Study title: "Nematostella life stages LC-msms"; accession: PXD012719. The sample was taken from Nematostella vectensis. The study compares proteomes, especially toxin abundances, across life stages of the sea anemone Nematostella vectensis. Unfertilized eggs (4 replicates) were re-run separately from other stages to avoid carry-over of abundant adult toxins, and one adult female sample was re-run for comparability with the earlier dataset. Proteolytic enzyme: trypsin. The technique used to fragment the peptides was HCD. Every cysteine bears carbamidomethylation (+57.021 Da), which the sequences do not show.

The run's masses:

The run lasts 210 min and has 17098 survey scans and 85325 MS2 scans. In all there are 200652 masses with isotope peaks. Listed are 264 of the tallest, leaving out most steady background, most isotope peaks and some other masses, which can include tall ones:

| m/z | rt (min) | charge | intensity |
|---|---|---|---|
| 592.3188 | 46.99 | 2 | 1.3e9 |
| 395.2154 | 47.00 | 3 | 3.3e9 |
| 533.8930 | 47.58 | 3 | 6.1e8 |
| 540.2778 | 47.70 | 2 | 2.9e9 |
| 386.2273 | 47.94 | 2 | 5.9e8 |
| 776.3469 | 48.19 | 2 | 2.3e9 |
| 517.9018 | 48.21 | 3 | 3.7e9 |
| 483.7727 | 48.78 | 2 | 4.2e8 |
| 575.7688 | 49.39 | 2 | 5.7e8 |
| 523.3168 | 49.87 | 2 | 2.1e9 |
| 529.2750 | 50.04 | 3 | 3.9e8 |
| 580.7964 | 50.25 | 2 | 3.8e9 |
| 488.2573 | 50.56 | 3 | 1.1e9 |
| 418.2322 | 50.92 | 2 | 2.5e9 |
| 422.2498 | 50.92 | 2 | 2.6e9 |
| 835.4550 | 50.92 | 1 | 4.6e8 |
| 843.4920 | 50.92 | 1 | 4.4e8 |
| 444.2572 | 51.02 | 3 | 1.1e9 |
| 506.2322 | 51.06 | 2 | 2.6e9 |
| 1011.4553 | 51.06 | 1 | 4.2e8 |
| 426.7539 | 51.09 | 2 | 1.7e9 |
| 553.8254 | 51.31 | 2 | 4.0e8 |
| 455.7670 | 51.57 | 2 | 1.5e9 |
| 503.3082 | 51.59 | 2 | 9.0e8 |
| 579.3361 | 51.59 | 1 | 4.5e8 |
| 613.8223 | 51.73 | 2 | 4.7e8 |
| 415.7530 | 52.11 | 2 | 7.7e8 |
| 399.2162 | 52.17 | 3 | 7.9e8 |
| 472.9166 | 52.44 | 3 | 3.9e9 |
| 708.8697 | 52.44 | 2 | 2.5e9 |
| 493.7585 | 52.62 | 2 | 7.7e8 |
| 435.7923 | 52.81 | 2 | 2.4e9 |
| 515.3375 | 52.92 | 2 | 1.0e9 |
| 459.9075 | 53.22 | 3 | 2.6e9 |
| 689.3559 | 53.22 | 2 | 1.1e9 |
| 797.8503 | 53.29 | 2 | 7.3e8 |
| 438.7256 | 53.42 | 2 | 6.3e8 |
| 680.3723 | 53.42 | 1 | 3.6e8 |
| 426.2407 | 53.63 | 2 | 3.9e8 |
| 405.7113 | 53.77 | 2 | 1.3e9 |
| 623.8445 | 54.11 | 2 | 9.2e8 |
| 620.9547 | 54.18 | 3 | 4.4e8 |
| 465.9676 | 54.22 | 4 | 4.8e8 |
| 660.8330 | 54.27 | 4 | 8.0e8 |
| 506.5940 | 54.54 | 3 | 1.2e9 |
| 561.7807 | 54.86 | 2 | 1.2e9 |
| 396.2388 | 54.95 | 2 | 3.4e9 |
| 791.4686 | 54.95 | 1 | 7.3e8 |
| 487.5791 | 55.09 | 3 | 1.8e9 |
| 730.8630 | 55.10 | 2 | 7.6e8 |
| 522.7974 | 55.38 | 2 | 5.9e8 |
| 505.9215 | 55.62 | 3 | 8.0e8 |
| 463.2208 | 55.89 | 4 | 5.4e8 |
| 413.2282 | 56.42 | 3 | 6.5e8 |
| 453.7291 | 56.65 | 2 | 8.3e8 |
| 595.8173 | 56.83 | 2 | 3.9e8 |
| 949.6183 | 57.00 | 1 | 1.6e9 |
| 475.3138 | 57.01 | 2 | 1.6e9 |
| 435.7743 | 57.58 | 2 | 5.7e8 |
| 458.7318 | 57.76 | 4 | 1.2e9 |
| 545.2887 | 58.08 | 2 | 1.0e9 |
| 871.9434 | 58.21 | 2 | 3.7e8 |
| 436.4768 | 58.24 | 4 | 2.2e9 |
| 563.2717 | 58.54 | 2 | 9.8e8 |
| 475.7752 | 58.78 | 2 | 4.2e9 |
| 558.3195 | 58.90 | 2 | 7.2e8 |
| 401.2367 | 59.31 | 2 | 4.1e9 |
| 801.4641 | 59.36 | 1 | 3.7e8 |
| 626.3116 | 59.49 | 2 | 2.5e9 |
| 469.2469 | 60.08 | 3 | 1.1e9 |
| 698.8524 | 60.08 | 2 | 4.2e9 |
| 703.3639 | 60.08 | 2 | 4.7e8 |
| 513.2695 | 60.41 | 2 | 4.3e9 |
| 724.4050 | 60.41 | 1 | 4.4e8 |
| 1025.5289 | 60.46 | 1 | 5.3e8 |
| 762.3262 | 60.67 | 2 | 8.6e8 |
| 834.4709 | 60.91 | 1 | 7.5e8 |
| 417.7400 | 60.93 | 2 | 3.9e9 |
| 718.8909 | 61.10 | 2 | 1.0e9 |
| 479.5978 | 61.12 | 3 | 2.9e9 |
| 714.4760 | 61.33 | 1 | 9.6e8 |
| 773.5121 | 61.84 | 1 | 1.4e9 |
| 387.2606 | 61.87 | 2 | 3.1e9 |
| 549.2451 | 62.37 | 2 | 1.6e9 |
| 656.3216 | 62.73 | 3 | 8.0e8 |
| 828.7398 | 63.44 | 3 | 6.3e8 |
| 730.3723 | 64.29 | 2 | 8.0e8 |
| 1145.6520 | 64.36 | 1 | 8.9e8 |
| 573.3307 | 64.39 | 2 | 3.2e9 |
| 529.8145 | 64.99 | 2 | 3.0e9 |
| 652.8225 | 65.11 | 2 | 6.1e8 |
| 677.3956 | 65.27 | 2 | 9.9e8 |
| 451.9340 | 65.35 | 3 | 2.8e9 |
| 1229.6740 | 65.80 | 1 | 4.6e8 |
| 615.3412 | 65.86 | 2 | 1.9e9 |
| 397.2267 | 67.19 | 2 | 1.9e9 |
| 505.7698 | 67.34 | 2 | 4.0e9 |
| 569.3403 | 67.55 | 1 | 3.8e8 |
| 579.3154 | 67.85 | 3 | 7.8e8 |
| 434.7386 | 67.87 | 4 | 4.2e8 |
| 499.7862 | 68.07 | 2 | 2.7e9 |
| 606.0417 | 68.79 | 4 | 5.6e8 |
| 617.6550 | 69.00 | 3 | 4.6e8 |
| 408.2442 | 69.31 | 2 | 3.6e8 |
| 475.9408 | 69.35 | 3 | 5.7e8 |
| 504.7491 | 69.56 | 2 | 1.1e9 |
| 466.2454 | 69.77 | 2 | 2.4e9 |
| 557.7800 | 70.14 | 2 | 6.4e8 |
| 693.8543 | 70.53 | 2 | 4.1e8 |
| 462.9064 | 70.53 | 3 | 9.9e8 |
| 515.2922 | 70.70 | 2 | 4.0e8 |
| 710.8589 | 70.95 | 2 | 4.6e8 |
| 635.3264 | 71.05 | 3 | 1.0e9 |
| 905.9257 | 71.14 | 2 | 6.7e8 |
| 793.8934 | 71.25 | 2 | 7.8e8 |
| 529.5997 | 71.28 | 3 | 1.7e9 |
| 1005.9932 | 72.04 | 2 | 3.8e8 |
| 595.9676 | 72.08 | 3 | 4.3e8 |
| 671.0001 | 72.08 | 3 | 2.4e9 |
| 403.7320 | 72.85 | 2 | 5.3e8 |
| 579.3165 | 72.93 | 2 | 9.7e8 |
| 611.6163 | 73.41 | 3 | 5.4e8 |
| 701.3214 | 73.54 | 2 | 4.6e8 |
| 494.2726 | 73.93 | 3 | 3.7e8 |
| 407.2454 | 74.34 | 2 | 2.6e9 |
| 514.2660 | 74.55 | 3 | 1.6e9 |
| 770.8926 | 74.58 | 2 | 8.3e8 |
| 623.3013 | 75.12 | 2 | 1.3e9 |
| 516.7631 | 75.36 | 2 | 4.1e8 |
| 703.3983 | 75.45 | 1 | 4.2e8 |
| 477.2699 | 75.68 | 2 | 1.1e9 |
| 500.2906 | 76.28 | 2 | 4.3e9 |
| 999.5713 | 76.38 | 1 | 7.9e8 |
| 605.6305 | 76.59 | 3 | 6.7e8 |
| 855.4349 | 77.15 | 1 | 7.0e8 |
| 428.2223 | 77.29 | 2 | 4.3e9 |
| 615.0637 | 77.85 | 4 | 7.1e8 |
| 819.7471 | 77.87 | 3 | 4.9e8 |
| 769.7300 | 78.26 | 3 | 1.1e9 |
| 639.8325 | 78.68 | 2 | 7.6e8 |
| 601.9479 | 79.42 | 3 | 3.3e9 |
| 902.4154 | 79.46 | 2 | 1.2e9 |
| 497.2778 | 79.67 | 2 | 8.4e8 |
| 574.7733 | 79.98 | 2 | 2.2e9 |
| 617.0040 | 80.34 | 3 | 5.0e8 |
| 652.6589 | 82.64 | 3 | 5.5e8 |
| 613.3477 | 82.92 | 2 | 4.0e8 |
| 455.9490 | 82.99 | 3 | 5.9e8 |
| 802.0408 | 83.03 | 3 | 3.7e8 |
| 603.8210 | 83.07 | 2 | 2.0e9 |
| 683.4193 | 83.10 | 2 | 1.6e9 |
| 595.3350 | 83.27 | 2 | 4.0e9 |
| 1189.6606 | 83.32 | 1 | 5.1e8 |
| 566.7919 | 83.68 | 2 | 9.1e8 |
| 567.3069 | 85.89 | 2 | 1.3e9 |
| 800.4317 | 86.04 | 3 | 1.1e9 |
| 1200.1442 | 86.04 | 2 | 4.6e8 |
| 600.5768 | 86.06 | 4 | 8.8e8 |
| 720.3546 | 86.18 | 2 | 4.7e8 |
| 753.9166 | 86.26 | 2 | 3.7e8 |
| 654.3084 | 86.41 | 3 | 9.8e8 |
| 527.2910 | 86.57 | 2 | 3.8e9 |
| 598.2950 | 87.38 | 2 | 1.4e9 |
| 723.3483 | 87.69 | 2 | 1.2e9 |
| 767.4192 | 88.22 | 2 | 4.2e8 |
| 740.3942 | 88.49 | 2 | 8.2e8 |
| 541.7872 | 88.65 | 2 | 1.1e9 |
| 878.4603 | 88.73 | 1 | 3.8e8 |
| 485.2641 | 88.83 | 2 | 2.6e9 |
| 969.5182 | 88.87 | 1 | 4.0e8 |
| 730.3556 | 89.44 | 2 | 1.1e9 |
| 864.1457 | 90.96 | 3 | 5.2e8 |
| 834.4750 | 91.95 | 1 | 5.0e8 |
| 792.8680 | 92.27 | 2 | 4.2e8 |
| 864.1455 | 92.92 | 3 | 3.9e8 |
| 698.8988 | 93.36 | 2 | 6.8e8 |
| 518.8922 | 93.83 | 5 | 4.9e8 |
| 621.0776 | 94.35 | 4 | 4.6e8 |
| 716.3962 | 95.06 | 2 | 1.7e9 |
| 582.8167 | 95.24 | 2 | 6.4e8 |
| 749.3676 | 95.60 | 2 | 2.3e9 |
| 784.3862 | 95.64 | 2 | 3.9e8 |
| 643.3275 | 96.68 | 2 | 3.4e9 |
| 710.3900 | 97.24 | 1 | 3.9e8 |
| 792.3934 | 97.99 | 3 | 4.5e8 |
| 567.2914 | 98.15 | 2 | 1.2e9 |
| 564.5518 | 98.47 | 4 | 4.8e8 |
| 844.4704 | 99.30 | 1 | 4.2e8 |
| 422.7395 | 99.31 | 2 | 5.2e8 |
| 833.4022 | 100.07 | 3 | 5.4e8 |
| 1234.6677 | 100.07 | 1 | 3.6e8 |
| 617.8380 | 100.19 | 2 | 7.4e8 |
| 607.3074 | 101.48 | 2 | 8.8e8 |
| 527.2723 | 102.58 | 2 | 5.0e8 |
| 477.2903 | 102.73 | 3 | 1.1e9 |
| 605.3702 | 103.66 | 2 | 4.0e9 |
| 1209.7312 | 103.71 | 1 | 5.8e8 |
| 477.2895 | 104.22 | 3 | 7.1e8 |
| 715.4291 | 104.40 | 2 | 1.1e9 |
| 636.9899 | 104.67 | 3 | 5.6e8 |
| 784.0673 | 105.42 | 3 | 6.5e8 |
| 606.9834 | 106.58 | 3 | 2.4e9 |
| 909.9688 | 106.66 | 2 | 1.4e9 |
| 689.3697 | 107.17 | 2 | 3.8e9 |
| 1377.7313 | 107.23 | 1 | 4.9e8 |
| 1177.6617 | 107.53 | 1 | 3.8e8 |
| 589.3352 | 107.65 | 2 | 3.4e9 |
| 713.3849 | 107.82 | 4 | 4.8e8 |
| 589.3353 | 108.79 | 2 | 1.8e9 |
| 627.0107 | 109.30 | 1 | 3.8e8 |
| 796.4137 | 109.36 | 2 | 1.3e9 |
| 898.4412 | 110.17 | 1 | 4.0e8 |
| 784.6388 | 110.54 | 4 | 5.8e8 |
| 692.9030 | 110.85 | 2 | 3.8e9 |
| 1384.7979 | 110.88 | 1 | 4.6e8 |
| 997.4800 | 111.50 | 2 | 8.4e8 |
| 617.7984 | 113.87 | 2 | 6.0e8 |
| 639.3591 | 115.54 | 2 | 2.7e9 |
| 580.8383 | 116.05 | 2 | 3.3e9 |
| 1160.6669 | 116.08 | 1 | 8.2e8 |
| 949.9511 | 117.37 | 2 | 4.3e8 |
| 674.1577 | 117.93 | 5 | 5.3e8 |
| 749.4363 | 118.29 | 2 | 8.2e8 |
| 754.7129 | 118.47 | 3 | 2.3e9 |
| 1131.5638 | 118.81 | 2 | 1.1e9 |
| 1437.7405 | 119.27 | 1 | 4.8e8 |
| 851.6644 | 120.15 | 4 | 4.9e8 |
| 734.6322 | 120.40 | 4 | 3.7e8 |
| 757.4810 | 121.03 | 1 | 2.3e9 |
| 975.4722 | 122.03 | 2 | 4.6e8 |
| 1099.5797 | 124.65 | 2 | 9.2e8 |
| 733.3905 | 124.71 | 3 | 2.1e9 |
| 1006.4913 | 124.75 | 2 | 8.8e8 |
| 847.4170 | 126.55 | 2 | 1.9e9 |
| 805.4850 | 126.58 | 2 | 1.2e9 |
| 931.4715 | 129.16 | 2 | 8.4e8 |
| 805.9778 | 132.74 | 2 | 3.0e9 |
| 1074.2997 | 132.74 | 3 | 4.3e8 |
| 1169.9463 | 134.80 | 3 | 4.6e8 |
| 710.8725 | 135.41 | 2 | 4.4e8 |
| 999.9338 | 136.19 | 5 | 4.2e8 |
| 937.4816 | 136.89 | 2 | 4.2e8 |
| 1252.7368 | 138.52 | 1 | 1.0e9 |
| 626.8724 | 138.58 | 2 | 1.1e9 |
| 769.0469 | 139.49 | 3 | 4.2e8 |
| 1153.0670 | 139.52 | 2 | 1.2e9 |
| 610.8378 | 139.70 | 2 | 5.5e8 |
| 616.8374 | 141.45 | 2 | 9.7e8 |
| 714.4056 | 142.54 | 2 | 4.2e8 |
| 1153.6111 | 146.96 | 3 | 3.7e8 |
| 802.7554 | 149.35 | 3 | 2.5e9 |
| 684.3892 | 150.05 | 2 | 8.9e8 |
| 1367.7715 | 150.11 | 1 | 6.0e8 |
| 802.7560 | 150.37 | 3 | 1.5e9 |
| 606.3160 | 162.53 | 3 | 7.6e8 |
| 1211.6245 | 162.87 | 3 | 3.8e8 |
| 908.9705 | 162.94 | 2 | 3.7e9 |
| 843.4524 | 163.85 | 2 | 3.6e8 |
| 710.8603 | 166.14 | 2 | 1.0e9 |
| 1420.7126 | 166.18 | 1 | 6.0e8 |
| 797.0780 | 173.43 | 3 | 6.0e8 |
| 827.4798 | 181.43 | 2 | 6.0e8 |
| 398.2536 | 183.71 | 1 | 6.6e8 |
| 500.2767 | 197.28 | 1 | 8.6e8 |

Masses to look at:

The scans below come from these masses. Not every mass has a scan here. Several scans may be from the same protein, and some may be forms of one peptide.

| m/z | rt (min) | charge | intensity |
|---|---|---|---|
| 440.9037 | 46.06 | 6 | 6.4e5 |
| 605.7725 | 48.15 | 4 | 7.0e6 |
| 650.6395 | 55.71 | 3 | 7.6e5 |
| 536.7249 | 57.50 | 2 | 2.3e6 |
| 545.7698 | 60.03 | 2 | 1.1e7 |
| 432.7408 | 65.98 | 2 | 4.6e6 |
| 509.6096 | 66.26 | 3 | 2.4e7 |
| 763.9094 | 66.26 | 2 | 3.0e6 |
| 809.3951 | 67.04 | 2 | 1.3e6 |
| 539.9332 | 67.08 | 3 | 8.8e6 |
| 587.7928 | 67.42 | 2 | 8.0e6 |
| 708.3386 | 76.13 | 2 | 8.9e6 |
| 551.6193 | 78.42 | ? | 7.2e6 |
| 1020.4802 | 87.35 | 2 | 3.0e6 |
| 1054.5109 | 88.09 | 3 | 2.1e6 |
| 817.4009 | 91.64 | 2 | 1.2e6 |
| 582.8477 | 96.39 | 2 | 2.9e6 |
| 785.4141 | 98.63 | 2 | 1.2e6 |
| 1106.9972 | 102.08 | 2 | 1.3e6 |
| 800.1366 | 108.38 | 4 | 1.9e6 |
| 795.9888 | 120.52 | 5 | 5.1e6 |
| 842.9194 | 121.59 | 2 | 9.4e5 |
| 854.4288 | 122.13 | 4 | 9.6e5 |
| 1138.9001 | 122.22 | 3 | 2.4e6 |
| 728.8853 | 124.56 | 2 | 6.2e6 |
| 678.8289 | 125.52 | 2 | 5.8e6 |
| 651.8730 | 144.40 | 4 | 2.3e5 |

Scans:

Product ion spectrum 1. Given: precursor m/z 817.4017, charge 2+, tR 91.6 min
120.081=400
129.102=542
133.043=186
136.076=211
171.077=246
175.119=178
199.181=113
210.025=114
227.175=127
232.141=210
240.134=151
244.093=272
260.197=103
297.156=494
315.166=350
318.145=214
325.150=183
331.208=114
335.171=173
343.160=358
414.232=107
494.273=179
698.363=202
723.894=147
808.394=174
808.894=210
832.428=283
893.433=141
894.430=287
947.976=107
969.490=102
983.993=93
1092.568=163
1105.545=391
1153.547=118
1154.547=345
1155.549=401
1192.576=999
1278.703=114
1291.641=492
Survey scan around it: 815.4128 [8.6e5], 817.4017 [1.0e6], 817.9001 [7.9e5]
Candidate: EGGVVSGN[Ammonia-loss]GPVGFYVGR [medium]
Matched peaks: imm. F (120.081) | imm. Y (136.076) | y1 (175.119) | y2 (232.141) | b3 (244.093) | a4 (315.166) | b4-H2O (325.150) | y3 (331.208) | b4 (343.160) | y4 (494.273) | y6 (698.363) | precursor-H2O 2+ (808.394) | precursor-NH3 2+ (808.894) | y11 (1105.545) | y12 (1192.576) | y13 (1291.641)

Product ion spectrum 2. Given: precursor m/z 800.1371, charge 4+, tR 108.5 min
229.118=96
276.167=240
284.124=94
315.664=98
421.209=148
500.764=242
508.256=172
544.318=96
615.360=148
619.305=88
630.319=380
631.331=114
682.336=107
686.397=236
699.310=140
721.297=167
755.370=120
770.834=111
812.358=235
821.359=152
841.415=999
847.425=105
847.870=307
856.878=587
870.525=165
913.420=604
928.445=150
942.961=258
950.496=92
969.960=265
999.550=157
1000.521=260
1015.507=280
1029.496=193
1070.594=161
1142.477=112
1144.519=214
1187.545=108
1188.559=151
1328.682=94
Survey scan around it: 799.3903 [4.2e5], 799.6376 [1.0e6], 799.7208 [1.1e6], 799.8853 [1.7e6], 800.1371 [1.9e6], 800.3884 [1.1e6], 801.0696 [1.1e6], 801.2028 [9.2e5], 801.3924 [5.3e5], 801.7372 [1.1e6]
Candidate: FDDGDRIAHDPSDVTAIILDTSPNPGSVDR via the M+2 peak [fairly high]
Matched peaks: internal-LD (229.118) | y6 2+ (315.664) | y8 2+ (421.209) | y6 (630.319) | b13 2+ (721.297) | b14 2+ (770.834) | b15-H2O 2+ (812.358) | b15 2+ (821.359) | y8 (841.415) | b16-H2O 2+ (847.870) | b16 2+ (856.878) | b17 2+ (913.420) | y9 (928.445) | b18 2+ (969.960) | y10 (1029.496) | b10 (1142.477) | y11 (1144.519)

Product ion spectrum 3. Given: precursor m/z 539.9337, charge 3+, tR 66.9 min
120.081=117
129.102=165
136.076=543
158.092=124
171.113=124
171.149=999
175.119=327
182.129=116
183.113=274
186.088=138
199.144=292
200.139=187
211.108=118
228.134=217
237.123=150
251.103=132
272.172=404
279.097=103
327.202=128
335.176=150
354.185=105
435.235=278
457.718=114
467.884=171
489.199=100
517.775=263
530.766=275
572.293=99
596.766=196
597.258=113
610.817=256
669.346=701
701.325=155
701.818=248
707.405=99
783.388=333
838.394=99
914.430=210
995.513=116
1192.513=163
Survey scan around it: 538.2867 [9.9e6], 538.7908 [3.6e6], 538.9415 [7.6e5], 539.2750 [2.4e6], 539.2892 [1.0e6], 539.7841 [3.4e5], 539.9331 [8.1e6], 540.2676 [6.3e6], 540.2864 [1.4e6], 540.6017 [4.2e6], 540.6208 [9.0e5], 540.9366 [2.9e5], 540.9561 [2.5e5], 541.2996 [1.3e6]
Candidate: VVQVDYMNPHYPR [high]
Matched peaks: imm. Y (136.076) | y1-NH3 (158.092) | a2 (171.149) | y1 (175.119) | b2 (199.144) | internal-VQ-CO (200.139) | internal-VQ (228.134) | internal-DY-CO (251.103) | y2 (272.172) | internal-DY (279.097) | b3 (327.202) | y5 2+ (335.176) | y3 (435.235) | y7 2+ (457.718) | y4 (572.293) | y9 2+ (596.766) | y5 (669.346) | y11-H2O 2+ (701.325) | y11-NH3 2+ (701.818) | y6 (783.388) | y7 (914.430) | y9 (1192.513)

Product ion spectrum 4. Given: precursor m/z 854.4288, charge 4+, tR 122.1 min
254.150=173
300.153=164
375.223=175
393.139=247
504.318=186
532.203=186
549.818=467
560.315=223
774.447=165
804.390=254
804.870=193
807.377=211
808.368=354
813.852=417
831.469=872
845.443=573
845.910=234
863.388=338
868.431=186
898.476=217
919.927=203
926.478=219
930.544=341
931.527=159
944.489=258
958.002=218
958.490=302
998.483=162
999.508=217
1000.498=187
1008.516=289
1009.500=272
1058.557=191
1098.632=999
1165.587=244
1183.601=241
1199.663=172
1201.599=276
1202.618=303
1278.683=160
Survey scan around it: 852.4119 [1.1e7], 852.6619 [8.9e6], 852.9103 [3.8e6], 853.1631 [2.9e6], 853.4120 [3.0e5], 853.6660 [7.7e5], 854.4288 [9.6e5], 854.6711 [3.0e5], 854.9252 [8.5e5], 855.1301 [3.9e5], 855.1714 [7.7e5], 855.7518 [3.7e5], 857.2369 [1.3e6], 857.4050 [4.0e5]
Candidate: FDDGDTIQHAPSDVGAVIYDVTPAVGTIQVASR [fairly high]
Matched peaks: y11 2+ (549.818) | y5 (560.315) | y7 (774.447) | b16 2+ (813.852) | y8 (831.469) | b17 2+ (863.388) | b18 2+ (919.927) | y9 (930.544) | y11 (1098.632) | y12 (1199.663)

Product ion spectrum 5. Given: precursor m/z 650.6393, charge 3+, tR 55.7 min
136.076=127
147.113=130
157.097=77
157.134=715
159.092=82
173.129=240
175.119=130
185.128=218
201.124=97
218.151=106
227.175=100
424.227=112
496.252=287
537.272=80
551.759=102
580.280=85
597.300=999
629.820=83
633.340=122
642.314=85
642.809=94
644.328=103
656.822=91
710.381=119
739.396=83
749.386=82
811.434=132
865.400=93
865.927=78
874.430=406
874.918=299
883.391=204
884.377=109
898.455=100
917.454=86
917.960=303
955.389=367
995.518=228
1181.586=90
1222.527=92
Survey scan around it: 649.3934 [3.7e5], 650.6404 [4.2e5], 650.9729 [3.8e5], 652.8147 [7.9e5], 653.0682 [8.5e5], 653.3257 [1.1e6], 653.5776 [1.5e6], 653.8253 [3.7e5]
Candidate: AIECASHDAPSTITASYR [high]
Matched peaks: imm. Y (136.076) | a2 (157.134) | y1 (175.119) | b2 (185.128) | y4 (496.252) | y5-NH3 (580.280) | y5 (597.300) | y6 (710.381) | y7 (811.434) | y16 2+ (883.391) | y8 (898.455) | b9 (955.389) | y9 (995.518) | y11 (1181.586) | b12-H2O (1222.527)

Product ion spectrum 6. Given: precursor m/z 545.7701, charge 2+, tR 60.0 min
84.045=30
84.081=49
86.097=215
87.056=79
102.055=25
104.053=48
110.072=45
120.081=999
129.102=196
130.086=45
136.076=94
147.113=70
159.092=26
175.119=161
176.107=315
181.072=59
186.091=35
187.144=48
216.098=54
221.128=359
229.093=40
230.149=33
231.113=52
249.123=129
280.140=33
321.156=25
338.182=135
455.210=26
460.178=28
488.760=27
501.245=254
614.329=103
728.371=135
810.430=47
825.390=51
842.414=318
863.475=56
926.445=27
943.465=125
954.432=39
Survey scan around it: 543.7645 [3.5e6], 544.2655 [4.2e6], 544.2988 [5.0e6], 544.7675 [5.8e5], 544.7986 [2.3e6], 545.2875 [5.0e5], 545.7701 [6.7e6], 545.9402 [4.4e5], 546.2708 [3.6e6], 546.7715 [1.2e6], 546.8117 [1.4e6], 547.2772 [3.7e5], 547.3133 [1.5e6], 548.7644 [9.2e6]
Candidate: FTNNLYYR [high]
Matched peaks: imm. L/I (86.097) | imm. N (87.056) | imm. F (120.081) | imm. Y (136.076) | y1 (175.119) | internal-TN (216.098) | a2 (221.128) | internal-NN (229.093) | b2-H2O (231.113) | b2 (249.123) | y2-NH3 (321.156) | y2 (338.182) | b4-NH3 (460.178) | y3 (501.245) | y4 (614.329) | y5 (728.371) | y6-NH3 (825.390) | y6 (842.414) | y7-NH3 (926.445) | y7 (943.465)

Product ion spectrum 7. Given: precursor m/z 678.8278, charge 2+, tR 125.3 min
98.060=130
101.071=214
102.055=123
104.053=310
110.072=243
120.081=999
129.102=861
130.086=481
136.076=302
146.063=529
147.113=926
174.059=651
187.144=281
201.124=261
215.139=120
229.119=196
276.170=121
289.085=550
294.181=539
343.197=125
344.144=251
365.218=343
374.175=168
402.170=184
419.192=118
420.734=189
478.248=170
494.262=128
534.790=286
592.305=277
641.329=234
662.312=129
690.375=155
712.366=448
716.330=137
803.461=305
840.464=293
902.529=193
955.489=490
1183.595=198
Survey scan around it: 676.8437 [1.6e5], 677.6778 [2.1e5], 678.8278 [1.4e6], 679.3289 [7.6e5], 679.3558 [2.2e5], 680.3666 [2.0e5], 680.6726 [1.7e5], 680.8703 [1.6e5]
Candidate: [Acetyl]-MDLDKAFEAFK [high]
Matched peaks: imm. E (102.055) | imm. M (104.053) | imm. F (120.081) | y1-H2O (129.102) | y1-NH3 (130.086) | a1 (146.063) | y1 (147.113) | b1 (174.059) | internal-DL-CO (201.124) | internal-DL (229.119) | y2-H2O (276.170) | b2 (289.085) | y2 (294.181) | internal-DLD (344.144) | y3 (365.218) | a3 (374.175) | b3 (402.170) | internal-AFEA (419.192) | y7 2+ (420.734) | y8 2+ (478.248) | y4 (494.262) | y9 2+ (534.790) | y10 2+ (592.305) | y5 (641.329) | y6 (712.366) | b6 (716.330) | y7 (840.464) | y8 (955.489) | y10 (1183.595)

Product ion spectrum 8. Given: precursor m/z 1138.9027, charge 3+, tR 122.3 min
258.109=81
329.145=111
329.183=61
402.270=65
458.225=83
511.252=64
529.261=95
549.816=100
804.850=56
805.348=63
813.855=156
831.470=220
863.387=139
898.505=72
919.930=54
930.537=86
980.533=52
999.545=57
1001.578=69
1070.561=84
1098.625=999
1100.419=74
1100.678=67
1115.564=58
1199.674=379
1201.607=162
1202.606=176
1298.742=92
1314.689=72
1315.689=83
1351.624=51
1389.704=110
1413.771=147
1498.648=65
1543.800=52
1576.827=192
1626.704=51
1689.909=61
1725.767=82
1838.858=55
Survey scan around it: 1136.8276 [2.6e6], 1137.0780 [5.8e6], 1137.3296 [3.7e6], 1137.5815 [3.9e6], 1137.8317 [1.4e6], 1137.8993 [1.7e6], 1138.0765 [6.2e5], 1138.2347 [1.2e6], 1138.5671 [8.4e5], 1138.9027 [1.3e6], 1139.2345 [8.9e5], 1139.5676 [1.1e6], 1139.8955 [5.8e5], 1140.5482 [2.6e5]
Same neutral mass as scan 4, in a different charge state and at about the same time. Shared peaks include scan 4's b16 2+, b17 2+, b18 2+, y8, y9, y11, y11 2+ and y12.
Candidate: FDDGDTIQHAPSDVGAVIYDVTPAVGTIQVASR [fairly high]
Matched peaks: internal-AVGT (329.183) | internal-DTIQ (458.225) | y11 2+ (549.816) | b16-H2O 2+ (804.850) | b16-NH3 2+ (805.348) | b16 2+ (813.855) | y8 (831.470) | b17 2+ (863.387) | b18 2+ (919.930) | y9 (930.537) | y20-H2O 2+ (999.545) | y10 (1001.578) | y11 (1098.625) | y12 (1199.674) | y13 (1298.742) | y14 (1413.771) | b14 (1498.648) | y15 (1576.827) | b16 (1626.704) | y16 (1689.909) | b17 (1725.767) | b18 (1838.858)

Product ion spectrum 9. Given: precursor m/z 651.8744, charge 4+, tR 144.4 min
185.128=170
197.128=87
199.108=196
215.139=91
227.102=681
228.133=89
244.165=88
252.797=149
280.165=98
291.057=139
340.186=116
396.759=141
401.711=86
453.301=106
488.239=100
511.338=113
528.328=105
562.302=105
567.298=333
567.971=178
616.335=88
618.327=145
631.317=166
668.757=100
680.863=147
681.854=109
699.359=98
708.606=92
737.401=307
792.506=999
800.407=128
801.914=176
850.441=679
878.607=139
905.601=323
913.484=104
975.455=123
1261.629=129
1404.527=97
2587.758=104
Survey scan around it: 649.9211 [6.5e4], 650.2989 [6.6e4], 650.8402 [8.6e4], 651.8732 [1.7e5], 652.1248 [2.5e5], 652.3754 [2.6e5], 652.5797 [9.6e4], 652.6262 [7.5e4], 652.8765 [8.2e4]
Candidate: LRQIPLALPELVSNFITHNLGMK [high]
Matched peaks: internal-LA (185.128) | internal-IT-H2O (197.128) | internal-PE-CO (199.108) | internal-IT (215.139) | internal-PE (227.102) | internal-NL (228.133) | internal-LPE (340.186) | b7 2+ (396.759) | b8 2+ (453.301) | b4 (511.338) | y5 (562.302) | y15 3+ (567.298) | y11 2+ (631.317) | y12 2+ (680.863) | y6 (699.359) | y13 2+ (737.401) | b7 (792.506) | y7 (800.407) | y14 2+ (801.914) | y15 2+ (850.441) | b8 (905.601) | y8 (913.484) | y11 (1261.629)

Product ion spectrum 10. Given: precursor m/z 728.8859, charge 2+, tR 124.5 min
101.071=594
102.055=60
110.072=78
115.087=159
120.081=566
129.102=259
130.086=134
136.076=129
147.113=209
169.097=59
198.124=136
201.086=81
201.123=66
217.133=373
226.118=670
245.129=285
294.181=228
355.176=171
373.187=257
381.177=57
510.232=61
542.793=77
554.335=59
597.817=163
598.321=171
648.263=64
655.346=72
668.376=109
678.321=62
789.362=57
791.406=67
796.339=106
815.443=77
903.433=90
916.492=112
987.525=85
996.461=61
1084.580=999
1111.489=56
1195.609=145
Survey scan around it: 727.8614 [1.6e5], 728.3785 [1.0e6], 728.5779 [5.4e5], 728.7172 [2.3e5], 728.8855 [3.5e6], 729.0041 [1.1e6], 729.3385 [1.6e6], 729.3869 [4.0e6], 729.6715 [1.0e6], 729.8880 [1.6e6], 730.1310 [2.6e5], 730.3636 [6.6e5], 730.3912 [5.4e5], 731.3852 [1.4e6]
Candidate: FPQPATFNFLFK [high]
Matched peaks: imm. Q (101.071) | imm. F (120.081) | y1-H2O (129.102) | y1-NH3 (130.086) | y1 (147.113) | internal-PA (169.097) | internal-PQ-CO (198.124) | a2 (217.133) | internal-PQ (226.118) | b2 (245.129) | y2 (294.181) | b3-H2O (355.176) | b3 (373.187) | internal-TFNF (510.232) | y9 2+ (542.793) | y4 (554.335) | y10-H2O 2+ (597.817) | y10-H2O 2+ iso1 (598.321) | y11 2+ (655.346) | y5 (668.376) | internal-PATFNF (678.321) | y6 (815.443) | b8 (903.433) | y7 (916.492) | y8 (987.525) | y9 (1084.580) | y10-NH3 (1195.609)

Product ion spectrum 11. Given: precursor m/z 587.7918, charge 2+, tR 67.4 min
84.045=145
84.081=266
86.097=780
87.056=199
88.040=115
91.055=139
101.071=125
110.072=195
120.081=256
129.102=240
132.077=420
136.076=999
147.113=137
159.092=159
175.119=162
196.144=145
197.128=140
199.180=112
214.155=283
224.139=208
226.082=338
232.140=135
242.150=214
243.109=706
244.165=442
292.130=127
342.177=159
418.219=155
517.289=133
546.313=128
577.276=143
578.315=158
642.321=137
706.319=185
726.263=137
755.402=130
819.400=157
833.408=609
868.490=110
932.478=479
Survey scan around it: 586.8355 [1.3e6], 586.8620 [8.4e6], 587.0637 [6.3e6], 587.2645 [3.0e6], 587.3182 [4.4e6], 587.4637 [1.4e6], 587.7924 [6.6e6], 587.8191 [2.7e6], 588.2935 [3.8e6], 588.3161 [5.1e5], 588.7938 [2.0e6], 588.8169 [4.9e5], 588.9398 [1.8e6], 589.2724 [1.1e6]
Candidate: NQVGCVVWGR [high]
Matched peaks: imm. Q-NH3 (84.045) | a1 (87.056) | imm. Q (101.071) | imm. W (159.092) | y1 (175.119) | b2-NH3 (226.082) | y2 (232.140) | b2 (243.109) | b3 (342.177) | y3 (418.219) | y4 (517.289) | y7 (833.408) | y8 (932.478)

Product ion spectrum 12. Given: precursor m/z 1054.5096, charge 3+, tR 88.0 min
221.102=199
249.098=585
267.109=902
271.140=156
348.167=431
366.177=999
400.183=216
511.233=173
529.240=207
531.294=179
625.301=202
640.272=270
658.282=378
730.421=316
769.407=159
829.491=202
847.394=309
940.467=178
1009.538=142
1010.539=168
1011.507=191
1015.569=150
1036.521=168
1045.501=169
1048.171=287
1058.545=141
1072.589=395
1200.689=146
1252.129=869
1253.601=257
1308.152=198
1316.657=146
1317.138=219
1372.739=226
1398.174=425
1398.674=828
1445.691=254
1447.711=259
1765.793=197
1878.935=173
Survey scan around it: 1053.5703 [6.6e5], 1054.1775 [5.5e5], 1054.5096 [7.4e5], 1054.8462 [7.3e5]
Candidate: EHVYEPQYHVIYDDGDKGWVTVNQLR via the M+1 peak [fairly high]
Matched peaks: b2-H2O (249.098) | b2 (267.109) | b3-H2O (348.167) | b3 (366.177) | b4-H2O (511.233) | b4 (529.240) | b5-H2O (640.272) | b5 (658.282) | y6 (730.421) | y7 (829.491) | y8 (1015.569) | precursor-H2O 3+ (1048.171) | y9 (1072.589) | y10 (1200.689) | y21 2+ (1252.129) | y12 (1372.739) | y23 2+ (1398.174) | y23 2+ iso1 (1398.674) | y24 2+ (1447.711) | y16 (1878.935)

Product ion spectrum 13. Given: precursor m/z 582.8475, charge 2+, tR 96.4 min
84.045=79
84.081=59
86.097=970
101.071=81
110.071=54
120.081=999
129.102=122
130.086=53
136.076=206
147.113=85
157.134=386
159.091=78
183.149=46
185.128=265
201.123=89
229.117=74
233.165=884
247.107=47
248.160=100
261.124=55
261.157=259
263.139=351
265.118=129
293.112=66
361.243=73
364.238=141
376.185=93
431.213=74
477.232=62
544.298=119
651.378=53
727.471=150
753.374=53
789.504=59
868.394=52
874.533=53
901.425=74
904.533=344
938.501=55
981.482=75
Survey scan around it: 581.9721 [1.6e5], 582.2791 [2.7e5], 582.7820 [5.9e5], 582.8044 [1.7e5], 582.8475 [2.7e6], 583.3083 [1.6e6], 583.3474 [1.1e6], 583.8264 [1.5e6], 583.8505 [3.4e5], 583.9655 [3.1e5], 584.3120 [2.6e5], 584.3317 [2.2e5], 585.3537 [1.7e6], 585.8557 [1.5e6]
Candidate: FIDTTLLITK [high]
Matched peaks: imm. K-NH3 (84.081) | imm. L/I (86.097) | imm. F (120.081) | y1-H2O (129.102) | y1-NH3 (130.086) | y1 (147.113) | internal-ID-CO (201.123) | internal-ID (229.117) | a2 (233.165) | y2 (248.160) | b2 (261.157) | y3 (361.243) | b3 (376.185) | internal-IDTT (431.213) | b4 (477.232) | y7 (789.504) | y8 (904.533)

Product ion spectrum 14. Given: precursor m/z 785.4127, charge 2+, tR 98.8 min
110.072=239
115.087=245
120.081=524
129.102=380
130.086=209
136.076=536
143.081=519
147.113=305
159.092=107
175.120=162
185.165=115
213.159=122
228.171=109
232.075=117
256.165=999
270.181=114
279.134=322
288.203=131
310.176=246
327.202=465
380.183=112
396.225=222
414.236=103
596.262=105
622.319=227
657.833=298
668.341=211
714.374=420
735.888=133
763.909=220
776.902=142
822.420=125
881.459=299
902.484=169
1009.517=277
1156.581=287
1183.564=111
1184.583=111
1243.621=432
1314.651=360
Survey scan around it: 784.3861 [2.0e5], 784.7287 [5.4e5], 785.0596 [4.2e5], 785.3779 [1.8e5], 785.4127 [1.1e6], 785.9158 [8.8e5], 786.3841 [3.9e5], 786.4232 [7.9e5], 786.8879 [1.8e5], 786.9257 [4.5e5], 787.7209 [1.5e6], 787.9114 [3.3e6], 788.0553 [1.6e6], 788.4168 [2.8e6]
Candidate: [Carbamyl]-VIASFQGRPNFYK [fairly high]
Matched peaks: a1 (115.087) | imm. F (120.081) | y1-H2O (129.102) | y1-NH3 (130.086) | imm. Y (136.076) | b1 (143.081) | y1 (147.113) | a2 (228.171) | b2 (256.165) | y2 (310.176) | b3 (327.202) | b4-H2O (396.225) | b4 (414.236) | y10 2+ (622.319) | y11 2+ (657.833) | y5 (668.341) | y12 2+ (714.374) | precursor-NH3 2+ (776.902) | y7 (881.459) | b8 (902.484) | y8 (1009.517) | y9 (1156.581) | y10 (1243.621) | y11 (1314.651)

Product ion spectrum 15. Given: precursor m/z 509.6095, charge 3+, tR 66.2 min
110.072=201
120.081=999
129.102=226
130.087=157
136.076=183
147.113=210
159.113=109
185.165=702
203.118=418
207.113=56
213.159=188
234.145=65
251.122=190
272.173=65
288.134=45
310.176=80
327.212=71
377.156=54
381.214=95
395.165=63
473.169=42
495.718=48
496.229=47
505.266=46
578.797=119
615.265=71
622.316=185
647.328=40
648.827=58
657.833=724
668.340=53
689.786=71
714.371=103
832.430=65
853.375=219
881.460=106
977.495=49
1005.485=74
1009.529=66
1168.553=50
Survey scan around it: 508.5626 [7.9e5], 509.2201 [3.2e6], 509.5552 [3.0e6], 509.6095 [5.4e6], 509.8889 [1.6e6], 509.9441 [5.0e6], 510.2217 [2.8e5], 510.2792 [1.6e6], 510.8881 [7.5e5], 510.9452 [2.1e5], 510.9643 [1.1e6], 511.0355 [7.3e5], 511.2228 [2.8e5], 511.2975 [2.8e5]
Compared with scan 14, the neutral mass is about 43.00 Da lighter. The peaks in common include scan 14's y1, y2, y5, y7, y8, y10 2+, y11 2+ and y12 2+. Moved by the same mass: that scan's b2 to 213.159.
Candidate: VIASFQGRPNFYK [high]
Matched peaks: imm. F (120.081) | y1-H2O (129.102) | y1-NH3 (130.087) | imm. Y (136.076) | y1 (147.113) | a2 (185.165) | b2 (213.159) | y2 (310.176) | y8 2+ (505.266) | y9 2+ (578.797) | y10 2+ (622.316) | y11-H2O 2+ (648.827) | y11 2+ (657.833) | y5 (668.340) | y12 2+ (714.371) | y7 (881.460) | y8 (1009.529)

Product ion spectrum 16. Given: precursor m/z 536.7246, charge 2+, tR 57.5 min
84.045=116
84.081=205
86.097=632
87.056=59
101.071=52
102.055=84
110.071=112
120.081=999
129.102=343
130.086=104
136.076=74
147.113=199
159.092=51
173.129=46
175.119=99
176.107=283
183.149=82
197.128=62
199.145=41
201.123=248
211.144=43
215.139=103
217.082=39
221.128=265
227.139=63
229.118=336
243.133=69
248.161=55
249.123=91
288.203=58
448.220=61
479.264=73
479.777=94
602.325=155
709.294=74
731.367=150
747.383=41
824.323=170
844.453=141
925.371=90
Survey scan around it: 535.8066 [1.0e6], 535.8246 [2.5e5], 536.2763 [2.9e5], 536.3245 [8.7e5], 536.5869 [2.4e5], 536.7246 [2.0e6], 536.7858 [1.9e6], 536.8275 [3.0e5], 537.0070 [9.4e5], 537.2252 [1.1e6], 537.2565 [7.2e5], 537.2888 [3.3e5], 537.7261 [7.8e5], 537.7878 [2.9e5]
Candidate: FTDTCWDK [high]
Matched peaks: imm. K-NH3 (84.081) | imm. F (120.081) | y1-H2O (129.102) | y1-NH3 (130.086) | y1 (147.113) | imm. W (159.092) | a2 (221.128) | b2 (249.123) | y3 (448.220) | y5 (709.294) | y6 (824.323) | y7 (925.371)

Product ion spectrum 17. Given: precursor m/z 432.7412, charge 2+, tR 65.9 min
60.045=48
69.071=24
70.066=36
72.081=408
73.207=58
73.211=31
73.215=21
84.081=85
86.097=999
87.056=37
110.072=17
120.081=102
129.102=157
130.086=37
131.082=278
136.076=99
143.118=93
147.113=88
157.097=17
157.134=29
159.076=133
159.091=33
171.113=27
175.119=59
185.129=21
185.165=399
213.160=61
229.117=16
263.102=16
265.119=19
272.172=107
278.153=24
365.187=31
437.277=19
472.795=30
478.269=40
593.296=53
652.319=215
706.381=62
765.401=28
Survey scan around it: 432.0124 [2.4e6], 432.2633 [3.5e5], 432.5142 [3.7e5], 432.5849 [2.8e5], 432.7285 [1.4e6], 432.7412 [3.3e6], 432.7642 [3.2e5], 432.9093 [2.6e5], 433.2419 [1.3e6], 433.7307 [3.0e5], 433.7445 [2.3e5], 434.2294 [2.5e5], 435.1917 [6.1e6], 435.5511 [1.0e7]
Candidate: VIGYWAR [medium]
Matched peaks: imm. V (72.081) | imm. L/I (86.097) | imm. Y (136.076) | internal-IG-CO (143.118) | imm. W (159.091) | internal-IG (171.113) | y1 (175.119) | a2 (185.165) | b2 (213.160) | y5 (652.319) | y6 (765.401)
Another precursor seems to contribute: SALDLSMK/2 at m/z 432.73, with y1 (147.113) | b2 (159.076) | y2 (278.153) | y3 (365.187) | y4 (478.269) | y5 (593.296) | y6 (706.381)

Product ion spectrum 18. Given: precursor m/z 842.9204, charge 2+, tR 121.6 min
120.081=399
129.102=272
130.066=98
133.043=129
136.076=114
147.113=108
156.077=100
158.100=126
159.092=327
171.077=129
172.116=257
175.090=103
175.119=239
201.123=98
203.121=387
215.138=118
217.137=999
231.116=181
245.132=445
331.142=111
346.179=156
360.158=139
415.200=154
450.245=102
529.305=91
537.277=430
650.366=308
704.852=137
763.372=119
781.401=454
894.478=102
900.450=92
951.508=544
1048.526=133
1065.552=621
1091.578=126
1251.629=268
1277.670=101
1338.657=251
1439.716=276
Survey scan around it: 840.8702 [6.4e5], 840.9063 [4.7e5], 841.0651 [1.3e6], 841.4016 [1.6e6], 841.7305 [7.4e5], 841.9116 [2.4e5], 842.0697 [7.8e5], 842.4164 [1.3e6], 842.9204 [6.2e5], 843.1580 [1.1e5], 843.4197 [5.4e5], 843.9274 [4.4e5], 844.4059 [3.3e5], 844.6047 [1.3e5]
Candidate: MITSWNGLMISGFAR via the M+1 peak [high]
Matched peaks: imm. F (120.081) | imm. W (159.092) | y1 (175.119) | internal-IS (201.123) | internal-IT (215.138) | a2 (217.137) | b2 (245.132) | b3 (346.179) | b4-H2O (415.200) | y4 (450.245) | y5 (537.277) | y6 (650.366) | y7 (781.401) | y8 (894.478) | y9 (951.508) | y10-NH3 (1048.526) | y10 (1065.552) | y11 (1251.629) | y12 (1338.657) | y13 (1439.716)

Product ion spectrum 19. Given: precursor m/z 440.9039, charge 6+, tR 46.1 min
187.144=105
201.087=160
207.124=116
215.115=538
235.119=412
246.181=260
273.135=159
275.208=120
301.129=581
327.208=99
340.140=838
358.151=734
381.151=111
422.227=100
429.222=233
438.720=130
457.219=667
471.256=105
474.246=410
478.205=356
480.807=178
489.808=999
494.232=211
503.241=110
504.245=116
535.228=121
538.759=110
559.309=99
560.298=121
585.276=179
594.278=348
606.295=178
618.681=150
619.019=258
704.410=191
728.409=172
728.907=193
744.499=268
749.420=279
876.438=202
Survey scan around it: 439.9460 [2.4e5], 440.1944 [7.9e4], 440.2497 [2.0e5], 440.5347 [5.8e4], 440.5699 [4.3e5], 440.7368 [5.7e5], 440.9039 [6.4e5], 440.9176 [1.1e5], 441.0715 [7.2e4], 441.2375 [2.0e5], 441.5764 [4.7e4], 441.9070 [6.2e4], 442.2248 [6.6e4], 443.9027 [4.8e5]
Candidate: HYGVQAEGNVKPHQDPHKELVKK via the M+2 peak [fairly high]
Matched peaks: internal-AE (201.087) | internal-PH-CO (207.124) | internal-PH (235.119) | a2 (273.135) | y2 (275.208) | b2 (301.129) | b3-H2O (340.140) | b3 (358.151) | internal-HQD (381.151) | a4 (429.222) | b4 (457.219) | internal-PHQD (478.205) | y8-H2O 2+ (480.807) | y8 2+ (489.808) | b5 (585.276) | y16 3+ (618.681) | y16 3+ iso1 (619.019) | internal-PHKELV (704.410) | y12 2+ (728.409) | y12 2+ iso1 (728.907) | y6 (744.499)

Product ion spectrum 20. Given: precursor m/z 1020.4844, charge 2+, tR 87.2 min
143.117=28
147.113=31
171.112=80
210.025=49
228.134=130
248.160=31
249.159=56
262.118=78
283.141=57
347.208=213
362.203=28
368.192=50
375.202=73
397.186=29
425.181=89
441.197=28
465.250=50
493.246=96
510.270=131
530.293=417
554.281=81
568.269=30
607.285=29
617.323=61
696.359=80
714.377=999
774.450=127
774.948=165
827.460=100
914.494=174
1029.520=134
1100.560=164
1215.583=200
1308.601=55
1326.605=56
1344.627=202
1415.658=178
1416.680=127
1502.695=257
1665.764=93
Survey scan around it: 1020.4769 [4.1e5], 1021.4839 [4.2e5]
Candidate: LGGFYSAEDADSLPSPNATK [high]
Matched peaks: a2 (143.117) | y1 (147.113) | b2 (171.112) | b3 (228.134) | y2 (248.160) | internal-GGF (262.118) | internal-PNA (283.141) | a4 (347.208) | b4 (375.202) | internal-GGFY (425.181) | y5 (530.293) | internal-PSPNAT (568.269) | b6-H2O (607.285) | y6 (617.323) | y7 (714.377) | y8 (827.460) | y9 (914.494) | y10 (1029.520) | y11 (1100.560) | y12 (1215.583) | y13 (1344.627) | y14 (1415.658) | y15 (1502.695) | y16 (1665.764)

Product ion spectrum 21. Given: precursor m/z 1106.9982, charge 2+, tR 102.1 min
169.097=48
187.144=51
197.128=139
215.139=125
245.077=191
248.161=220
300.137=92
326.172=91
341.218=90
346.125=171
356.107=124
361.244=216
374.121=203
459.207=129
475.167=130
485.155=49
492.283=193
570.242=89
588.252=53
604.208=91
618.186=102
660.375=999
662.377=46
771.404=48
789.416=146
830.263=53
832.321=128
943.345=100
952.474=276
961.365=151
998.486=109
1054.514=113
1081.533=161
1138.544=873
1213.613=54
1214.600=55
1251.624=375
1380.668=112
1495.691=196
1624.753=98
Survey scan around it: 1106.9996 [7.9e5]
Candidate: ITEDEEDELGEYEPAMLTK via the M+1 peak [high]
Matched peaks: internal-PA (169.097) | a2 (187.144) | b2-H2O (197.128) | b2 (215.139) | internal-ED (245.077) | y2 (248.161) | internal-PAM (300.137) | b3-H2O (326.172) | internal-TED (346.125) | internal-EDE-H2O (356.107) | y3 (361.244) | internal-EDE (374.121) | b4 (459.207) | internal-TEDE (475.167) | y4 (492.283) | b5-H2O (570.242) | b5 (588.252) | y6 (660.375) | y7-H2O (771.404) | y7 (789.416) | b7 (832.321) | b8-H2O (943.345) | y8 (952.474) | b8 (961.365) | y9 (1081.533) | y10 (1138.544) | y11 (1251.624) | y12 (1380.668) | y13 (1495.691) | y14 (1624.753)

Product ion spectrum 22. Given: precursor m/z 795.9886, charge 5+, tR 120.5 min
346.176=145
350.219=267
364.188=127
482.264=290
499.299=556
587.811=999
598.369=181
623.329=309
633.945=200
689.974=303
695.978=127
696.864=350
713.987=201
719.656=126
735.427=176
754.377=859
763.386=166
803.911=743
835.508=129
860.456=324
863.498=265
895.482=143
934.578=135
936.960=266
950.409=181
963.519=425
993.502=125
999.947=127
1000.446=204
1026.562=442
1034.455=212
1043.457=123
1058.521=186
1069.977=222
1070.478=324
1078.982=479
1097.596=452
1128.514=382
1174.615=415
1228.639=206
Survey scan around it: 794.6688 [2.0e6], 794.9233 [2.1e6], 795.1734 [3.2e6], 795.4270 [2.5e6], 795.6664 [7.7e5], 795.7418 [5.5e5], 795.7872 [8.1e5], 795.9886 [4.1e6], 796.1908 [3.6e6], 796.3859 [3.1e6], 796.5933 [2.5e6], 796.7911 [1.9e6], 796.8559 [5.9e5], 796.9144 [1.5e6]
Candidate: IHVTFDDGDKVSHDMSDVSAVLVDFAPNPMHVPVGAR via the M+1 peak [fairly high]
Matched peaks: b3 (350.219) | y9 2+ (482.264) | y5 (499.299) | y11 2+ (587.811) | y6 (598.369) | y12 2+ (623.329) | b17 3+ (633.945) | b19 3+ (695.978) | y13 2+ (696.864) | b20 3+ (719.656) | y7 (735.427) | y14 2+ (754.377) | y15 2+ (803.911) | y16 2+ (860.456) | b17 2+ (950.409) | y9 (963.519) | b18 2+ (999.947) | b9 (1000.446) | b19-H2O 2+ (1034.455) | b19 2+ (1043.457) | b20-H2O 2+ (1069.977) | b20-NH3 2+ (1070.478) | b20 2+ (1078.982) | y11 (1174.615)

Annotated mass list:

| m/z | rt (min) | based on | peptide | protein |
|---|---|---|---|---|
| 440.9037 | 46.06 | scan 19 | HYGVQAEGNVKPHQDPHKELVKK via the M+2 peak | Spermatogenesis-associated protein 20-like TRX domain-containing protein (A7SLB5) |
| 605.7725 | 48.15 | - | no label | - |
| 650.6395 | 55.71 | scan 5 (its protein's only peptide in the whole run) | AIECASHDAPSTITASYR | Gem-associated protein 5 second beta-propeller domain-containing protein (A7SGH2) (rests on one peptide) |
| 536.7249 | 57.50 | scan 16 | FTDTCWDK | Mitochondrial import inner membrane translocase subunit (A7RVQ3) |
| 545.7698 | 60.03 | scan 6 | FTNNLYYR | Tudor domain-containing protein (A7T0X8) |
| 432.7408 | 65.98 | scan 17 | VIGYWAR (uncertain) | Tudor domain-containing protein (A7T0X8), if the peptide is right |
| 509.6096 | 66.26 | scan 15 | VIASFQGRPNFYK | Tudor domain-containing protein (A7T0X8) |
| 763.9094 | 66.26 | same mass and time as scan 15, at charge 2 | VIASFQGRPNFYK | Tudor domain-containing protein (A7T0X8) |
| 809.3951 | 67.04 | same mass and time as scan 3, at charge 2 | VVQVDYMNPHYPR | Tudor domain-containing protein (A7T0X8) |
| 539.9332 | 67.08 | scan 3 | VVQVDYMNPHYPR | Tudor domain-containing protein (A7T0X8) |
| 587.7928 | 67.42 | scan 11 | NQVGCVVWGR | Tudor domain-containing protein (A7T0X8) |
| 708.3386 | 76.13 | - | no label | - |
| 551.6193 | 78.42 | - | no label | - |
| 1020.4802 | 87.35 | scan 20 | LGGFYSAEDADSLPSPNATK | Spermatogenesis-associated protein 20-like TRX domain-containing protein (A7SLB5) |
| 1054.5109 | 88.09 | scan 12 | EHVYEPQYHVIYDDGDKGWVTVNQLR via the M+1 peak | Tudor domain-containing protein (A7T0X8) |
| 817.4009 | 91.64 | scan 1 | EGGVVSGN[Ammonia-loss]GPVGFYVGR (uncertain) | Tudor domain-containing protein (A7T0X8), if the peptide is right |
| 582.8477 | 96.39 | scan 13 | FIDTTLLITK | Mitochondrial import inner membrane translocase subunit (A7RVQ3) |
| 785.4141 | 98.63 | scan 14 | [Carbamyl]-VIASFQGRPNFYK | Tudor domain-containing protein (A7T0X8) |
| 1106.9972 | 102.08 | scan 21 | ITEDEEDELGEYEPAMLTK via the M+1 peak | RNA helicase (A7SP82) |
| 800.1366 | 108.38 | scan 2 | FDDGDRIAHDPSDVTAIILDTSPNPGSVDR via the M+2 peak | Tudor domain-containing protein (A7T0X8) |
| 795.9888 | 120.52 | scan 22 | IHVTFDDGDKVSHDMSDVSAVLVDFAPNPMHVPVGAR via the M+1 peak | Tudor domain-containing protein (A7T0X8) |
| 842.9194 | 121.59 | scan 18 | MITSWNGLMISGFAR via the M+1 peak | Spermatogenesis-associated protein 20-like TRX domain-containing protein (A7SLB5) |
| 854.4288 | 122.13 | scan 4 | FDDGDTIQHAPSDVGAVIYDVTPAVGTIQVASR | Tudor domain-containing protein (A7T0X8) |
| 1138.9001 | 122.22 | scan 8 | FDDGDTIQHAPSDVGAVIYDVTPAVGTIQVASR | Tudor domain-containing protein (A7T0X8) |
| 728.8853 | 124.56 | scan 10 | FPQPATFNFLFK | Spermatogenesis-associated protein 20-like TRX domain-containing protein (A7SLB5) |
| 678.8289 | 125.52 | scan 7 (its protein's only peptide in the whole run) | [Acetyl]-MDLDKAFEAFK | DUF1772 domain-containing protein (A7TCD1) (rests on one peptide) |
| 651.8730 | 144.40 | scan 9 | LRQIPLALPELVSNFITHNLGMK | Spermatogenesis-associated protein 20-like TRX domain-containing protein (A7SLB5) |

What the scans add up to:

- Scans 2, 3, 4, 6, 8, 11, 12, 14, 15 and 22: 8 peptides of Tudor domain-containing protein (NEMVEDRAFT_v1g248415, A7T0X8). These scans cover residues 185-192, 206-238, 254-266, 292-301, 320-369, 441-470 and 495-520 of its 747 residues. Scans 1 and 17 may belong here too.
- Scans 9, 10, 18, 19 and 20: 5 peptides of Spermatogenesis-associated protein 20-like TRX domain-containing protein (NEMVEDRAFT_v1g171824, A7SLB5). These scans cover residues 217-228, 325-344, 383-405, 455-469 and 630-652 of its 735 residues.
- Scans 13 and 16: 2 peptides of Mitochondrial import inner membrane translocase subunit (NEMVEDRAFT_v1g154974, A7RVQ3). These scans cover residues 31-38 and 62-71 of its 84 residues.